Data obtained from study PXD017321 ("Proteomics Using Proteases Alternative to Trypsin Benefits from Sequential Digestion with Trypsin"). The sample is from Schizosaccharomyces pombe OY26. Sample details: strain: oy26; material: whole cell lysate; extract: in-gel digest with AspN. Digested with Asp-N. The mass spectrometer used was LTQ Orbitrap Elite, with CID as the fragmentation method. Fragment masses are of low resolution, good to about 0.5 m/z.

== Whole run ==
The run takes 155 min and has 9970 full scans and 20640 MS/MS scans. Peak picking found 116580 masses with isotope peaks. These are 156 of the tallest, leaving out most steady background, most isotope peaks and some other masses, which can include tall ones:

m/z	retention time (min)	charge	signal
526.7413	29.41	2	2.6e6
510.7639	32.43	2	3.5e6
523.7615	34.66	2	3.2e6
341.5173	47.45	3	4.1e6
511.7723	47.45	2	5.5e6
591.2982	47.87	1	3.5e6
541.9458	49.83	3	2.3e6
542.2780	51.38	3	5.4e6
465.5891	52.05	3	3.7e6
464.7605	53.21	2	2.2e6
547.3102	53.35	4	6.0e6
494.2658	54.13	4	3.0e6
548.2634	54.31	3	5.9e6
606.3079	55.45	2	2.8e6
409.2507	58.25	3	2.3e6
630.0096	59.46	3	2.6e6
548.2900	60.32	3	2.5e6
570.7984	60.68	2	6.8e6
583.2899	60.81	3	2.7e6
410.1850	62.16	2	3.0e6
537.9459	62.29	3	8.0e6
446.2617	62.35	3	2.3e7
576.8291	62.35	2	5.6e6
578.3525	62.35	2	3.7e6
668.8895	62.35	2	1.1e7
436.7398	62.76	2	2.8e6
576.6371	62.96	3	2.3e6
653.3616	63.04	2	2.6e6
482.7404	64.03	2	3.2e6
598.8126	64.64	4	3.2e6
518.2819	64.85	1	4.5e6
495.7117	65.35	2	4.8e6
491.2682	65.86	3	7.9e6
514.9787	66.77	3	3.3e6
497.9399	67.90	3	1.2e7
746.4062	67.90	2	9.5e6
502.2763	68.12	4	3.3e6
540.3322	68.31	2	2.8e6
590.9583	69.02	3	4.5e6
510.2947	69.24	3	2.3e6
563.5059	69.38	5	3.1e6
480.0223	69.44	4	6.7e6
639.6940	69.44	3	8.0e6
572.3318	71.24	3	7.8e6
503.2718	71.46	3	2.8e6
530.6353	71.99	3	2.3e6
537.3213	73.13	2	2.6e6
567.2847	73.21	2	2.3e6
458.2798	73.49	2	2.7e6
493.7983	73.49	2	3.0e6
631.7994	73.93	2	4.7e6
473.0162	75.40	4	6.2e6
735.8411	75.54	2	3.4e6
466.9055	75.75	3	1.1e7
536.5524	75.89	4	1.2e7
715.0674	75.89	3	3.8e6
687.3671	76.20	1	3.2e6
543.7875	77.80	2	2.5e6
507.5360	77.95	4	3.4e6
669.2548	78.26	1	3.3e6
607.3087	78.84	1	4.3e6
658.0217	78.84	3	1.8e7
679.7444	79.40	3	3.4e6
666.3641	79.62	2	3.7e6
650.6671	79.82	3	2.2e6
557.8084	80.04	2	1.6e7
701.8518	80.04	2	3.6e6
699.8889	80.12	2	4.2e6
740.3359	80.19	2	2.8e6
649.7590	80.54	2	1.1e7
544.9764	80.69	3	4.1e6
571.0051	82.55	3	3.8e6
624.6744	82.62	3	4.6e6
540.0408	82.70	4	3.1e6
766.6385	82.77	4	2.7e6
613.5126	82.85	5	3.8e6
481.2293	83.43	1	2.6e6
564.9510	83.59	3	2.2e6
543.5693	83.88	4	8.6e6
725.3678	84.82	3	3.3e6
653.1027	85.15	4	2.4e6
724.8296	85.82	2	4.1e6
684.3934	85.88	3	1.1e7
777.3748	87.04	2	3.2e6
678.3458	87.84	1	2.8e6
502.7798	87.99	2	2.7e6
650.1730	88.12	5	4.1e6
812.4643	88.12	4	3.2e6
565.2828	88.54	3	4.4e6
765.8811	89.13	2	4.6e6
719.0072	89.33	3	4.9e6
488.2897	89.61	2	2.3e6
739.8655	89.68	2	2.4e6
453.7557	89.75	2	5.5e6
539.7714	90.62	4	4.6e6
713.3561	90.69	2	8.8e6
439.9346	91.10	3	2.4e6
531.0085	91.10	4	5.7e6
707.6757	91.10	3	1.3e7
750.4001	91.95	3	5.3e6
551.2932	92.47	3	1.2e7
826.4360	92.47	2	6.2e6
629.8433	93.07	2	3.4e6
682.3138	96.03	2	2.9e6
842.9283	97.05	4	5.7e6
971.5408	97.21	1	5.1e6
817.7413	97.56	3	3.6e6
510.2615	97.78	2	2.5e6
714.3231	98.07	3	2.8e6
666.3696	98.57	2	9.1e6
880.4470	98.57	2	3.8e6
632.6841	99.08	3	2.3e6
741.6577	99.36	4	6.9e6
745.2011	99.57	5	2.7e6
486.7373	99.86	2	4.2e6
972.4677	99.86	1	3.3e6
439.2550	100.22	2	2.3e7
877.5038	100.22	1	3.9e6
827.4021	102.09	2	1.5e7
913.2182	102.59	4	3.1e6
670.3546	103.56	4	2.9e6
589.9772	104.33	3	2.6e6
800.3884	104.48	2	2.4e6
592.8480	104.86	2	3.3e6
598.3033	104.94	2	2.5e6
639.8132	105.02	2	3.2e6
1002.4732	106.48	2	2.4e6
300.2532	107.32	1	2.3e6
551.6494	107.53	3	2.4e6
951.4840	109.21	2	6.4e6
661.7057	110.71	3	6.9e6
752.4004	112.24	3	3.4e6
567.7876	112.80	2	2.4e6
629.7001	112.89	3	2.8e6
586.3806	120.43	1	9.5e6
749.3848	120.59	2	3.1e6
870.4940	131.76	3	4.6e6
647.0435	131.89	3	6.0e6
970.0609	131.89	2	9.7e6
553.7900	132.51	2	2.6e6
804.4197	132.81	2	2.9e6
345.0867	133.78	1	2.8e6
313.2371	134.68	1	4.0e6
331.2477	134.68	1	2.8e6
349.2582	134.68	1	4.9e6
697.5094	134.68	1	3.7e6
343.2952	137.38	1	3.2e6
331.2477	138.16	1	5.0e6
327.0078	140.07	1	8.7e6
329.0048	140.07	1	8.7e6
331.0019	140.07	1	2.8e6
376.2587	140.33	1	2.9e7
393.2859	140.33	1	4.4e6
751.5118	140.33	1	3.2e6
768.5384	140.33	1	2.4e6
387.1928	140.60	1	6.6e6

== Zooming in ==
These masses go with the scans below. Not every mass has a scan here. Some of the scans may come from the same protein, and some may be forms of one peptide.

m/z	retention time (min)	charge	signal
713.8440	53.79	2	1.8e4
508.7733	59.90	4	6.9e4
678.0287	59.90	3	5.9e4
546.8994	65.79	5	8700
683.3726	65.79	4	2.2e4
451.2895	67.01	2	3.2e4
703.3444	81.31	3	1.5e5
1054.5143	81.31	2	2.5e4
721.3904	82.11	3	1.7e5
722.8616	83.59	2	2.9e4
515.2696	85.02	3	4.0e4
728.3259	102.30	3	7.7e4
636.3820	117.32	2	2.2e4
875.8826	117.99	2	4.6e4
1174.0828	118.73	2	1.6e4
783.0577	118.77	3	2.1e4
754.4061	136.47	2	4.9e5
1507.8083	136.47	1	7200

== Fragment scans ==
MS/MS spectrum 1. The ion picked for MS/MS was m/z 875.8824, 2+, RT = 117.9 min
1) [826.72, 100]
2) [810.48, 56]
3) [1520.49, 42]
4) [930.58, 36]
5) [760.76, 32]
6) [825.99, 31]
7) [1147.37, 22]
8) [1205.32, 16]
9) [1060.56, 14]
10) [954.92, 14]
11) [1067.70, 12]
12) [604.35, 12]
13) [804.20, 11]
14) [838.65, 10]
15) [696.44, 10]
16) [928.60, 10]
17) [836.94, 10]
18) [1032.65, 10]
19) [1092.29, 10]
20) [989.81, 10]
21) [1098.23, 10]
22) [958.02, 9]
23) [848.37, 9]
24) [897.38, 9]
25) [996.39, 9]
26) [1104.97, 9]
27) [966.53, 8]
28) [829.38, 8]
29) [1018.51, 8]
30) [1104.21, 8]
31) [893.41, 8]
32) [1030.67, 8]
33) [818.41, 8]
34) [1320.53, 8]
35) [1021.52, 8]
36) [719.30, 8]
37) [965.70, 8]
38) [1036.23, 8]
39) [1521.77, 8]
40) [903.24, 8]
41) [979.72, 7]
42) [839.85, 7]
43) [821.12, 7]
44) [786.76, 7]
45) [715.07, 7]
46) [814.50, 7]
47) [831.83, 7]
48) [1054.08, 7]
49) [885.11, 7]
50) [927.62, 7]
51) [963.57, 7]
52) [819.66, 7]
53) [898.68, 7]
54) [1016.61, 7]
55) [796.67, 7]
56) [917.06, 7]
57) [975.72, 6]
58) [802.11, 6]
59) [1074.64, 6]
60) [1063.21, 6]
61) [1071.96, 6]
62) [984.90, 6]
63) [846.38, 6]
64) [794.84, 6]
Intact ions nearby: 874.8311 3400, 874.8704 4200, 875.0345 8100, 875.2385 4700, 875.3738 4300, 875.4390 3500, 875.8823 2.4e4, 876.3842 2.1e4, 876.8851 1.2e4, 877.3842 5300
Annotation: no ion series assigned
Peptide: unidentified

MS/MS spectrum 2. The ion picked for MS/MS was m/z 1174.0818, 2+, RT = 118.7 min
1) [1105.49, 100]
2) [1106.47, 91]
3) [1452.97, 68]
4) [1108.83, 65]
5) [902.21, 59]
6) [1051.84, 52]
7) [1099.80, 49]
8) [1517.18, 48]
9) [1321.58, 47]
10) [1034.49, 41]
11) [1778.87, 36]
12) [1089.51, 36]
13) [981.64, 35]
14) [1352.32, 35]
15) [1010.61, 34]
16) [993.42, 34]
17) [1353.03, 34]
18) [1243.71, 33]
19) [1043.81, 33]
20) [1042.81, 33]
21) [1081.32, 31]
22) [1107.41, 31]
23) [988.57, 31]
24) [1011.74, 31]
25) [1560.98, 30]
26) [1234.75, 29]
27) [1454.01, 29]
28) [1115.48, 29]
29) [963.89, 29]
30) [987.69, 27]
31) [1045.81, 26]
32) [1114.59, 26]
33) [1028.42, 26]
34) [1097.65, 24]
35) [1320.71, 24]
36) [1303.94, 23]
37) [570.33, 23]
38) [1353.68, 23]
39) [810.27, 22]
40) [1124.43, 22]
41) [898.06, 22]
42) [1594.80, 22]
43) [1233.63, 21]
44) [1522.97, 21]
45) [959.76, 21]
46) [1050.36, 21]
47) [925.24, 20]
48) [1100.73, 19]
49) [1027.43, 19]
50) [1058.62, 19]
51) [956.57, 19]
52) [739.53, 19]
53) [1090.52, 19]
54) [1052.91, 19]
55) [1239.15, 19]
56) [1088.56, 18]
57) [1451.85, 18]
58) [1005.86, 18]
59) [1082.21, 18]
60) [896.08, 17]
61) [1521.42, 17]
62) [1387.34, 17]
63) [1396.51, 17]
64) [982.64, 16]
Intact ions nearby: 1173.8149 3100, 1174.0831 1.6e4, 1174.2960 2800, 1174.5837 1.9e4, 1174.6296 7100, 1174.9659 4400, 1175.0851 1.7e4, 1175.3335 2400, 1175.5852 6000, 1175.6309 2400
Annotation:
y10: 1105.49
y11 +K: 1233.63
y12 +S: 1320.71
b5: 570.33
b9: 1027.43
b10 +S: 1114.59
y10-NH3: 1088.56
b6-NH3: 739.53
b7-NH3: 810.27
b9-NH3: 1010.61
b10-NH3: 1097.65
b13-NH3: 1451.85
Peptide: DLNNIWASLSKPEGFENSVIN
Match confidence: 90%
Source protein: Protein sey1 (sey1, Q9UTE0)

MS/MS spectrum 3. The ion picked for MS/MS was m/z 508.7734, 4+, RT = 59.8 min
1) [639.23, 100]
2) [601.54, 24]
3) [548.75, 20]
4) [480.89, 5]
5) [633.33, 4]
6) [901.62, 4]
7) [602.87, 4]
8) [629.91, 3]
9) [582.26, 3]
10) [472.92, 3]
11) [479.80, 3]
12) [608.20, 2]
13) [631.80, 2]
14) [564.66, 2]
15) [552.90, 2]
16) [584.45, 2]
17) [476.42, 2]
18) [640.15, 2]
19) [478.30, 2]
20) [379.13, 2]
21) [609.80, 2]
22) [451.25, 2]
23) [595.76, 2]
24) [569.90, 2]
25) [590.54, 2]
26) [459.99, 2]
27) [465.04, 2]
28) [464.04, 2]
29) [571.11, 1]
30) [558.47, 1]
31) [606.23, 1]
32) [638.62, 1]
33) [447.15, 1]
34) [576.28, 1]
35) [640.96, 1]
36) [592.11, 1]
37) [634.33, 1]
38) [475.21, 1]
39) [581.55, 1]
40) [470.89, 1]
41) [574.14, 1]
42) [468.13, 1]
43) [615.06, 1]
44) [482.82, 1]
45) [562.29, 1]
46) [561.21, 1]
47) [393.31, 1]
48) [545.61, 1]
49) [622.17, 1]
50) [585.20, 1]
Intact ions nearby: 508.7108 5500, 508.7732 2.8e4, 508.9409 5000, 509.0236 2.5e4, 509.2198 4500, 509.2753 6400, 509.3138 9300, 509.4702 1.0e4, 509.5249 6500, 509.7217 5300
Annotation:
b10++: 552.90
b16++: 901.62
b16+++: 601.54
b17+++ +I: 639.23
b6-H2O: 584.45
Peptide: DGKVTTYKPNRVPSEEIV
Match confidence: 90%
Source protein: Adenosine kinase (ado1, P78825)

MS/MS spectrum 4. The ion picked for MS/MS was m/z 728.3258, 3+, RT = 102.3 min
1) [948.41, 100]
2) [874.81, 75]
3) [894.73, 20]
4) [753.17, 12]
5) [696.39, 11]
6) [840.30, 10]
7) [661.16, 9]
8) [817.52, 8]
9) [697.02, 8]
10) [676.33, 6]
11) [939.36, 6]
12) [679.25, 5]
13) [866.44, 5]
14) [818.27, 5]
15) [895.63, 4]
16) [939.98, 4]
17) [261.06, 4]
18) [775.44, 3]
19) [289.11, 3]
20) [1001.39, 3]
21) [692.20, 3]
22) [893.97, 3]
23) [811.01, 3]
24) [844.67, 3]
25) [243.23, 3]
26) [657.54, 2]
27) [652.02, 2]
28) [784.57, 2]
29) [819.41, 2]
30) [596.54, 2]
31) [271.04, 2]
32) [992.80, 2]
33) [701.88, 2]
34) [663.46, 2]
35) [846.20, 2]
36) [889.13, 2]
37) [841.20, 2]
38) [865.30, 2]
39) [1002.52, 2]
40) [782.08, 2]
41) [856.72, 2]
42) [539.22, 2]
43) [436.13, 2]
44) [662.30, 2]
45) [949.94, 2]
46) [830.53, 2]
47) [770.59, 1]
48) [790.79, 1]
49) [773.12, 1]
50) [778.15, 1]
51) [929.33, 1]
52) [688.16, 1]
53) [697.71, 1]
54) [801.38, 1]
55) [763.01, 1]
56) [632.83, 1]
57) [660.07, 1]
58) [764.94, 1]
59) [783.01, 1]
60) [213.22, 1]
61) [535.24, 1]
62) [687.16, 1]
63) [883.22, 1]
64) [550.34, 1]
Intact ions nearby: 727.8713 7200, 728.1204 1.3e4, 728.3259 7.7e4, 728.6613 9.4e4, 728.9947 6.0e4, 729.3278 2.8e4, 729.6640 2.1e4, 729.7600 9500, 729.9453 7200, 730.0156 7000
Annotation: no ion series assigned
Peptide: no confident match

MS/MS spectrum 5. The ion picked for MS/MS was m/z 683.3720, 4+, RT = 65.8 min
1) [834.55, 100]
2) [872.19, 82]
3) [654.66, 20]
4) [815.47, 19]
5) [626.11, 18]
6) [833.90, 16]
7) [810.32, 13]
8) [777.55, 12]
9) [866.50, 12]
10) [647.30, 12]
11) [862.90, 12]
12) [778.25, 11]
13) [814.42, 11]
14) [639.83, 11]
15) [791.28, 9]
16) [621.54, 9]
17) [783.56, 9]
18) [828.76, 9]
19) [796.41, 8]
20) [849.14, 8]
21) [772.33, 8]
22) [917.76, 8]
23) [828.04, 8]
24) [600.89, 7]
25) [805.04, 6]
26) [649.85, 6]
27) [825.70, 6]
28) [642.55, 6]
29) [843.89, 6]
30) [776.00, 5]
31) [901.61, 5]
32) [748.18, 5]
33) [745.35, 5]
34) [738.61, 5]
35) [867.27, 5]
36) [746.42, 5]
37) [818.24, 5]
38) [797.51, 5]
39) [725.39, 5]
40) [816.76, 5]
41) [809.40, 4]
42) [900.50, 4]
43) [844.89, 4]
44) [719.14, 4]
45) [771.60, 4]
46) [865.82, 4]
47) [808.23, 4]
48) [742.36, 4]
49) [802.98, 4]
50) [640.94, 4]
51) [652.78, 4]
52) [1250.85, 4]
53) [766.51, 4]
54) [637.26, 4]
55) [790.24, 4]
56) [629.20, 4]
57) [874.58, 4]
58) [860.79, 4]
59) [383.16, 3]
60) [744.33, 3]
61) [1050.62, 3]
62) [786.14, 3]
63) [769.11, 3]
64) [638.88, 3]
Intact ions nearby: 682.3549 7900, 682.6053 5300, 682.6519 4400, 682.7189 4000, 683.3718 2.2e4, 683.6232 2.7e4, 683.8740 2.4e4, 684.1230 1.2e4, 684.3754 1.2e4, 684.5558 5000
Annotation:
y7: 772.33
y13++: 766.51
y15++ +VT: 866.50
y17+++ +GK: 639.83
y21+++: 777.55
y22+++ +I: 815.47
y23+++ +T: 849.14
b8: 814.42
b22+++: 791.28
b23+++ +E: 834.55
b24+++ +I: 872.19
b4-H2O: 383.16
b15++ or b8-H2O: 796.41
Peptide: DATIVAKDGKVTTYKPNRVPSEEIV
Match confidence: 99%
Source protein: Adenosine kinase (ado1, P78825)

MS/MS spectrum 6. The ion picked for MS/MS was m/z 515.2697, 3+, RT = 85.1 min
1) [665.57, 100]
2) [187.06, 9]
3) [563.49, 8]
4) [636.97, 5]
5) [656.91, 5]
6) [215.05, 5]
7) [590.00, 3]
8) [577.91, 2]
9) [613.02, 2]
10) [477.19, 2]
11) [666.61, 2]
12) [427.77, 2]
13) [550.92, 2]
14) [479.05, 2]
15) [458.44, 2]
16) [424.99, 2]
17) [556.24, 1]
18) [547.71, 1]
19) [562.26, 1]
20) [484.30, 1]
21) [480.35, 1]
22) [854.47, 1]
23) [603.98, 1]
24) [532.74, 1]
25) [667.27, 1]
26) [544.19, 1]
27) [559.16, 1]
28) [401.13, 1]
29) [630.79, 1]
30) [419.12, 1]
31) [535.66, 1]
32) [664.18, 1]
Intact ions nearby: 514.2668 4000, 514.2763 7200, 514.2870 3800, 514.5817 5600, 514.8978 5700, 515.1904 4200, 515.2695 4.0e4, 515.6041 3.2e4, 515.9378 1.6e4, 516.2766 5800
Annotation:
y10++: 563.49
y11++ +F: 636.97
y12++ +G: 665.57
y13+++ +V: 477.19
b2 +DV: 215.05
a2: 187.06
Peptide: DVGFTGLPHKILC[Carbamidomethyl]S
Match confidence: 90%
Source protein: Protein sey1 (sey1, Q9UTE0)

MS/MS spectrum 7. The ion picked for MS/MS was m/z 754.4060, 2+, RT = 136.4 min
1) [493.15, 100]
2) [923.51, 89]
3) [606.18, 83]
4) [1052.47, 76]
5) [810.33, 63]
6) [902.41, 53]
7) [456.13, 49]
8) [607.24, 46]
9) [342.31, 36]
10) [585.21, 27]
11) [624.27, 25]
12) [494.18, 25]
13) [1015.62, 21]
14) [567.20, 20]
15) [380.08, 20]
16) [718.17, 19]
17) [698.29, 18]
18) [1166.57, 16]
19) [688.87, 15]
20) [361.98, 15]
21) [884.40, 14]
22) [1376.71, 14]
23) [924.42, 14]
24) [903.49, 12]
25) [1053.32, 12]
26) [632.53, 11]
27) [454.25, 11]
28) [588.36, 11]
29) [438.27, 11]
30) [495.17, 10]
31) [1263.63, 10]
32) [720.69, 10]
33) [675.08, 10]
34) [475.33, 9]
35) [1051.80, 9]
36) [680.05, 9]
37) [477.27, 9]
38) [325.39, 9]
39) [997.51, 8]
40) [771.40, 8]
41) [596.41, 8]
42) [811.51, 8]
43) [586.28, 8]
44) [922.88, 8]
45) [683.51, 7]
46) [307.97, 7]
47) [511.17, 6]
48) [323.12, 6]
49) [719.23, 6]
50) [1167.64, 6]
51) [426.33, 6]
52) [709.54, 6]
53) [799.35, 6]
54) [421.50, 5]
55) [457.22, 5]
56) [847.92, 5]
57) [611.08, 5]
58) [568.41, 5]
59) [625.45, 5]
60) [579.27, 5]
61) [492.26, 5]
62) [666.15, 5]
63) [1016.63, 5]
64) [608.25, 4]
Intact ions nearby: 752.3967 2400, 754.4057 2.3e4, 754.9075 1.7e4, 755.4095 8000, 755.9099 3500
Annotation:
y3 +PLL: 342.31
y4 +N: 456.13
y5 +E: 585.21
y6 +L: 698.29
y8 +FG: 902.41
y9 +L: 1015.62
b3 +[Acetyl]-SSY: 380.08
b4 +I: 493.15
b5 +L: 606.18
b7 +FG: 810.33
b8 +L: 923.51
b9 +E: 1052.47
b10 +N: 1166.57
b11 +P: 1263.63
b12 +L: 1376.71
y4-H2O: 438.27
y5-H2O: 567.20
y8-H2O: 884.40
y9-H2O: 997.51
b3-H2O: 361.98
b4-H2O: 475.33
b5-H2O: 588.36
y4 M+1: 457.22
b4 M+1: 494.18
y5 M+1: 586.28
b7 M+1: 811.51
y8 M+1: 903.49
b8 M+1: 924.42
y9 M+1: 1016.63
b9 M+1: 1053.32
b10 M+1: 1167.64
Peptide: [Acetyl]-SSYILFGLENPLL
Match confidence: 99%
Source protein: Adenosine kinase (ado1, P78825)

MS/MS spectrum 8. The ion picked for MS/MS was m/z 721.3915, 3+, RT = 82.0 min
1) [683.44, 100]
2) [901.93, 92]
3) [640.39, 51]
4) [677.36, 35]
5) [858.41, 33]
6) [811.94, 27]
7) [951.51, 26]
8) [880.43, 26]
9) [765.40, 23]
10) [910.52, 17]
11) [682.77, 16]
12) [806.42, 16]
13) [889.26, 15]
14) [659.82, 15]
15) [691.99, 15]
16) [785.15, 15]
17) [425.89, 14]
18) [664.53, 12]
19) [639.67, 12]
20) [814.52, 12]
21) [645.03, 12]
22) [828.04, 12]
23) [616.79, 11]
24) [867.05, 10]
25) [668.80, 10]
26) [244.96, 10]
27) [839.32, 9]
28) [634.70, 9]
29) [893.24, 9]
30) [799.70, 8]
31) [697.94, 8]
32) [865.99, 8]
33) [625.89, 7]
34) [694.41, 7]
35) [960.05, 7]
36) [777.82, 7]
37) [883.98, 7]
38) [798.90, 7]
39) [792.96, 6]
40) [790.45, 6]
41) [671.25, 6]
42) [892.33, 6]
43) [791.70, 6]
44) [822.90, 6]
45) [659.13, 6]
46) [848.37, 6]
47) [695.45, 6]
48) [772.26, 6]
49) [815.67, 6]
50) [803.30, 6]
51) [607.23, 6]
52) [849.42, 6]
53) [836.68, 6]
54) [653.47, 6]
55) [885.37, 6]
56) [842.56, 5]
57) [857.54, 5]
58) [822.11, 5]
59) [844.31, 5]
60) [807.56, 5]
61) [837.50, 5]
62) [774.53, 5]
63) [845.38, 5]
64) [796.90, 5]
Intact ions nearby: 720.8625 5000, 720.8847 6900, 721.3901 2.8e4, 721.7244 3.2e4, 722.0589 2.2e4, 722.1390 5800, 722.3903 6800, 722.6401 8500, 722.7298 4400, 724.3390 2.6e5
Annotation:
y6: 694.41
y7++ +R: 425.89
y11++: 645.03
y14++ +VTR: 822.90
y17+++ +VSS: 640.39
y18+++ +E: 683.44
b2 +DE: 244.96
b18+++: 691.99
y6-NH3 or y18-H2O+++: 677.36
Peptide: DEVSSVTRLPVERLRFSTA
Match confidence: 50%
Source protein: Putative enoyl reductase C646.07c (SPBC646.07c, O94511), if the peptide is right

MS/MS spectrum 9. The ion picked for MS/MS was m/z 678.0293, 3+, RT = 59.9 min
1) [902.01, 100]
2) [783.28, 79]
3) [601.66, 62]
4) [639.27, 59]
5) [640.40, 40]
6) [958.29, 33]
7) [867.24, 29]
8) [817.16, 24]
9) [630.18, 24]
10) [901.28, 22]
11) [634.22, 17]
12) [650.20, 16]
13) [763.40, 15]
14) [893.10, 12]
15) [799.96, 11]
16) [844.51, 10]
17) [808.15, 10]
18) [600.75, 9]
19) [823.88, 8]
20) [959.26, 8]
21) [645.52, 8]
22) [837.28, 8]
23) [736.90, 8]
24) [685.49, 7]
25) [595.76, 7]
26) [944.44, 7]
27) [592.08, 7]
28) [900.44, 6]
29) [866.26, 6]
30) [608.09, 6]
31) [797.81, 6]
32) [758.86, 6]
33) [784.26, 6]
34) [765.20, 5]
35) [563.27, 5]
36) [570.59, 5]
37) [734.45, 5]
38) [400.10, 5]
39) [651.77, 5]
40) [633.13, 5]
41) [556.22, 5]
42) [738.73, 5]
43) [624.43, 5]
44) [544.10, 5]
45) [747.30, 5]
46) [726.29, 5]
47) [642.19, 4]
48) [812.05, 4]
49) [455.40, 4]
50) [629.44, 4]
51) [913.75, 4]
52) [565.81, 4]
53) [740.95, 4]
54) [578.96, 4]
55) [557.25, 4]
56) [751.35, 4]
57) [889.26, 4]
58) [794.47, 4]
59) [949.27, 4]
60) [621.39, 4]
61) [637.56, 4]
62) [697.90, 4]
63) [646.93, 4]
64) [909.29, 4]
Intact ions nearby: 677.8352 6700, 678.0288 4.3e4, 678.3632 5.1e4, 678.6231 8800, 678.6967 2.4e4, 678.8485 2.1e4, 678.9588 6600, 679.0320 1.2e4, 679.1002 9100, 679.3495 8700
The same neutral mass as scan 3, in a different charge state and at about the same time. The peaks in common include that scan's b16++, b16+++ and b17+++.
Annotation:
y14++: 817.16
b4: 400.10
b16++: 901.28
b16+++: 601.66
b17++ +I: 958.29
b17+++: 639.27
y14-H2O++: 808.15
b14-H2O++: 763.40
Peptide: DGKVTTYKPNRVPSEEIV
Match confidence: 90%
Source protein: Adenosine kinase (ado1, P78825)

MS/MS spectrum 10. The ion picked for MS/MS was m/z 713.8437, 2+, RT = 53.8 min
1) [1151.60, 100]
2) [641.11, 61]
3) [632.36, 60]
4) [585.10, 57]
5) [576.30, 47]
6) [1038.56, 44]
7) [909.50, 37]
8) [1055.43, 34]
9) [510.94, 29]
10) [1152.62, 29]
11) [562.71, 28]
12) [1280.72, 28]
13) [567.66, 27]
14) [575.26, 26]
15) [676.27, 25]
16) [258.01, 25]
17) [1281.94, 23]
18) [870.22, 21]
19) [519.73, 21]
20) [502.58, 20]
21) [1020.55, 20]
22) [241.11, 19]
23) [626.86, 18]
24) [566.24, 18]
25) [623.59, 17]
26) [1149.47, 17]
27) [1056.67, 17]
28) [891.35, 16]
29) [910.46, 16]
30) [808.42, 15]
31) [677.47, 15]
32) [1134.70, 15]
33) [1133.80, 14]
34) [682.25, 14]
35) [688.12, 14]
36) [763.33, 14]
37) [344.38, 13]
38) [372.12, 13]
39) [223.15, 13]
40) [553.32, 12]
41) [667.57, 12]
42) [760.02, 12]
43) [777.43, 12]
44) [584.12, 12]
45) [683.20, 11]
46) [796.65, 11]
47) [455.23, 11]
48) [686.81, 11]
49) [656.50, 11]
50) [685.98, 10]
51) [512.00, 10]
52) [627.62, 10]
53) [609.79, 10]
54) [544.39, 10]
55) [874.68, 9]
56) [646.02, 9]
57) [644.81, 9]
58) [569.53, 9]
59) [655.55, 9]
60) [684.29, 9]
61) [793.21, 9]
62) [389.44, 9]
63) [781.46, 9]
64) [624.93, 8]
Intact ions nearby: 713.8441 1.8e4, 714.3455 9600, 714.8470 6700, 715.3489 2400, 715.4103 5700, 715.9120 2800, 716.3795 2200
Annotation:
y3 +IEQ: 389.44
y9: 1055.43
y10++ +I: 585.10
b3 +[Acetyl]-TDI: 372.12
b7: 808.42
b8 +T: 909.50
b9 +E: 1038.56
b10 +I: 1151.60
b10++: 576.30
b11 +E: 1280.72
b11++: 641.11
b2-H2O: 241.11
b9-H2O: 1020.55
a3: 344.38
b8 M+1: 910.46
b10 M+1: 1152.62
Peptide: [Acetyl]-TDIGKHNTEIEQ
Match confidence: 99%
Source protein: Protein YIP4 (SPAC644.13c, Q9P6P8)

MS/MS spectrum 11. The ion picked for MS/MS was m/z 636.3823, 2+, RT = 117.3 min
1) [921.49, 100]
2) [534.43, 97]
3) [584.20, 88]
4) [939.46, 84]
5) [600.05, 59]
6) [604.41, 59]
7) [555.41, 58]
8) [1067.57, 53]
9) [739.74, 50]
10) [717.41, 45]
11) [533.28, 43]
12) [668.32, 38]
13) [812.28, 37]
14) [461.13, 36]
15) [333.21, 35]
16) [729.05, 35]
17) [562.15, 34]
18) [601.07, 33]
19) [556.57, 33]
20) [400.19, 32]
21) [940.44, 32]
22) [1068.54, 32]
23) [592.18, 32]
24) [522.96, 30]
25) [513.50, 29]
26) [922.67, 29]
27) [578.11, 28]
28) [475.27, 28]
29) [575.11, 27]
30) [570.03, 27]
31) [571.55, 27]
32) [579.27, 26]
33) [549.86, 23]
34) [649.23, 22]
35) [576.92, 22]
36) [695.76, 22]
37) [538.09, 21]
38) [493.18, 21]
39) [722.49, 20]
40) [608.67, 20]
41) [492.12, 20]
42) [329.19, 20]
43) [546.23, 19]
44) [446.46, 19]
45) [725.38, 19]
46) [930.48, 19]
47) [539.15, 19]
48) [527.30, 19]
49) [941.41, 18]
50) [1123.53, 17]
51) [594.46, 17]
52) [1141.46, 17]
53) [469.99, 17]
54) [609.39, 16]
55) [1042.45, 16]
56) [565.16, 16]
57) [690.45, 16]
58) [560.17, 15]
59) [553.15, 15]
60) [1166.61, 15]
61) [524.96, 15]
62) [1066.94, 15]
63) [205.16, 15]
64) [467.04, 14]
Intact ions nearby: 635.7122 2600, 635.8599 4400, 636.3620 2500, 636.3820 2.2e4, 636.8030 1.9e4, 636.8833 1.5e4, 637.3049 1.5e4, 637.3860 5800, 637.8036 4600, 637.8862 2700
Annotation:
y2 +VS: 205.16
y3 +K: 333.21
y5 +SI: 533.28
y6 +A: 604.41
y7 +L: 717.41
y9 +NV: 930.48
b5: 555.41
b6 +L: 668.32
b9 +ASI: 939.46
b10 +K: 1067.57
b10++: 534.43
b11 +V: 1166.61
b9-H2O: 921.49
a5: 527.30
b9-H2O M+1: 922.67
b9 M+1: 940.44
b10 M+1: 1068.54
Peptide: DLINVLASIKVS
Match confidence: 99%
Source protein: Protein sey1 (sey1, Q9UTE0)

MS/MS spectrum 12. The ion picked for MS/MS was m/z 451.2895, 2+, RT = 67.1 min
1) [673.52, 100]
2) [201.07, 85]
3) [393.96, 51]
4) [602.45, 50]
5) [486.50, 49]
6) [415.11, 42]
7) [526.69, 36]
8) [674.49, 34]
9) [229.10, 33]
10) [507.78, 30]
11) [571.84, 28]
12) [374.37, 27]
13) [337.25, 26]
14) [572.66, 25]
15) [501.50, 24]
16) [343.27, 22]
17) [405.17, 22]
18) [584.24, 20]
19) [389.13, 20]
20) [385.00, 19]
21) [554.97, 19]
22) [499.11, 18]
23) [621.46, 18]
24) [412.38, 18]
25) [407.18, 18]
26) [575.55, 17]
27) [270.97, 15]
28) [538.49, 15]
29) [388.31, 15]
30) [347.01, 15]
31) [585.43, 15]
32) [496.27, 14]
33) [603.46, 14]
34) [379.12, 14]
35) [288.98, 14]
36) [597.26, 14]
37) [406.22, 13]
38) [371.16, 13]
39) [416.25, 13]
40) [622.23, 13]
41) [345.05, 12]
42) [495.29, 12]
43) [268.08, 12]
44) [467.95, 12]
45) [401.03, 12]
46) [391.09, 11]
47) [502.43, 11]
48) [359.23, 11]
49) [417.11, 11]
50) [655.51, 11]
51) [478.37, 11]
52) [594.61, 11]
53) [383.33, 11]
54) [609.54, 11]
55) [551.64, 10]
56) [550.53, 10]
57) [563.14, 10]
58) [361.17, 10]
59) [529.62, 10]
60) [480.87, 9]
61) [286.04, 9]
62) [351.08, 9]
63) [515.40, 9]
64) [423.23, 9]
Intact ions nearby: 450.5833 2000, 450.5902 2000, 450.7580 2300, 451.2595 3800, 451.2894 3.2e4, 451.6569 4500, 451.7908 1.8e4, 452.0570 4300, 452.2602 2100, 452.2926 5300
Annotation:
y3 +LKK: 388.31
y4 +L: 501.50
y5 +T: 602.45
y6 +A: 673.52
y7++ +L: 393.96
b2 +DL: 229.10
b5-H2O: 496.27
a2: 201.07
y5 M+1: 603.46
y6 M+1: 674.49
Peptide: DLATLLKK
Match confidence: 99%
Source protein: Uncharacterized protein C1565.05 (SPAC1565.05, Q9P3A9)

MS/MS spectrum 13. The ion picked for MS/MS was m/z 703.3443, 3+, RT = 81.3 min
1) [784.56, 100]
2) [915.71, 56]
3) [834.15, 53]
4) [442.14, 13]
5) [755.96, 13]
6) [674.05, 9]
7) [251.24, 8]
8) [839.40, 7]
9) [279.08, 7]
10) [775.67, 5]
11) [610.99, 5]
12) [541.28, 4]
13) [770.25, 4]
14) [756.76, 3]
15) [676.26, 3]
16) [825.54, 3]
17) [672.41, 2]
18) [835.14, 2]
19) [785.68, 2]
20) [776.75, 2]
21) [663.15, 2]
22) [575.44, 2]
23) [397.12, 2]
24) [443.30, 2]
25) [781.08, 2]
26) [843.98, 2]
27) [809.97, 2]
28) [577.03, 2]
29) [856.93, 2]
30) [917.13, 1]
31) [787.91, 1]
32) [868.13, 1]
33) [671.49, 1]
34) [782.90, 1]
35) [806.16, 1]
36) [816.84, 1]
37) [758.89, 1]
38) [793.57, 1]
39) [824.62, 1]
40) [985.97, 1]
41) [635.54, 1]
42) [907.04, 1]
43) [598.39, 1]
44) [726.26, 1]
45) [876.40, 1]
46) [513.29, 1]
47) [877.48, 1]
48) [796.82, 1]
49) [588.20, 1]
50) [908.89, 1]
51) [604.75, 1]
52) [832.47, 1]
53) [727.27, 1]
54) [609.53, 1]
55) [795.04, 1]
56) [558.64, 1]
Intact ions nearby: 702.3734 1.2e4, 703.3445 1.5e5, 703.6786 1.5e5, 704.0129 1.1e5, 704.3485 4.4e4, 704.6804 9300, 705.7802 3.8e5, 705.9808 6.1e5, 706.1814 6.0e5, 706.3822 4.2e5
Annotation:
y12++: 663.15
y14++ +GE: 755.96
y15++ +G: 784.56
y16++ +V: 834.15
y17++ +Y: 915.71
y17+++: 610.99
b2 +DY: 279.08
b3 +Y: 442.14
b4 +V: 541.28
a2: 251.24
b3 M+1: 443.30
Peptide: DYYVGGETATLEKYGLKSN
Match confidence: 90%
Source protein: Adenosine kinase (ado1, P78825)

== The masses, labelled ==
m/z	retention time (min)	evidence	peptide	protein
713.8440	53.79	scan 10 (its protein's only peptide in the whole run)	[Acetyl]-TDIGKHNTEIEQ	SPAC644.13c (rests on one peptide)
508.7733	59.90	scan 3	DGKVTTYKPNRVPSEEIV	ado1
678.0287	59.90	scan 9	DGKVTTYKPNRVPSEEIV	ado1
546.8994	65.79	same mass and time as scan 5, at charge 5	DATIVAKDGKVTTYKPNRVPSEEIV	ado1
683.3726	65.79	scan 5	DATIVAKDGKVTTYKPNRVPSEEIV	ado1
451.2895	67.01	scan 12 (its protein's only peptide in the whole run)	DLATLLKK	SPAC1565.05 (rests on one peptide)
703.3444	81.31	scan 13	DYYVGGETATLEKYGLKSN	ado1
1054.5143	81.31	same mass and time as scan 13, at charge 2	DYYVGGETATLEKYGLKSN	ado1
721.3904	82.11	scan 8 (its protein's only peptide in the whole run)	DEVSSVTRLPVERLRFSTA (uncertain)	SPBC646.07c, if the peptide is right (rests on one peptide)
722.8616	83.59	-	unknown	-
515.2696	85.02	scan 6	DVGFTGLPHKILC[Carbamidomethyl]S	sey1
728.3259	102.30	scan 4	unknown	-
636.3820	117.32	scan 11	DLINVLASIKVS	sey1
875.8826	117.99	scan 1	unknown	-
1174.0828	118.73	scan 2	DLNNIWASLSKPEGFENSVIN	sey1
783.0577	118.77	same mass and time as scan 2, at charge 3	DLNNIWASLSKPEGFENSVIN	sey1
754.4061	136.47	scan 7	[Acetyl]-SSYILFGLENPLL	ado1
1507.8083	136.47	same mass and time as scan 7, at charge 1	[Acetyl]-SSYILFGLENPLL	ado1

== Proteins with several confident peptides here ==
- Scans 2, 6 and 11: 3 peptides of Protein sey1 (sey1, Q9UTE0). These scans cover residues 186-206, 210-223 and 585-596 of its 762 residues.
- Scans 3, 5, 7, 9 and 13: 4 peptides of Adenosine kinase (ado1, P78825). These scans cover residues 2-33 and 261-285 of its 340 residues.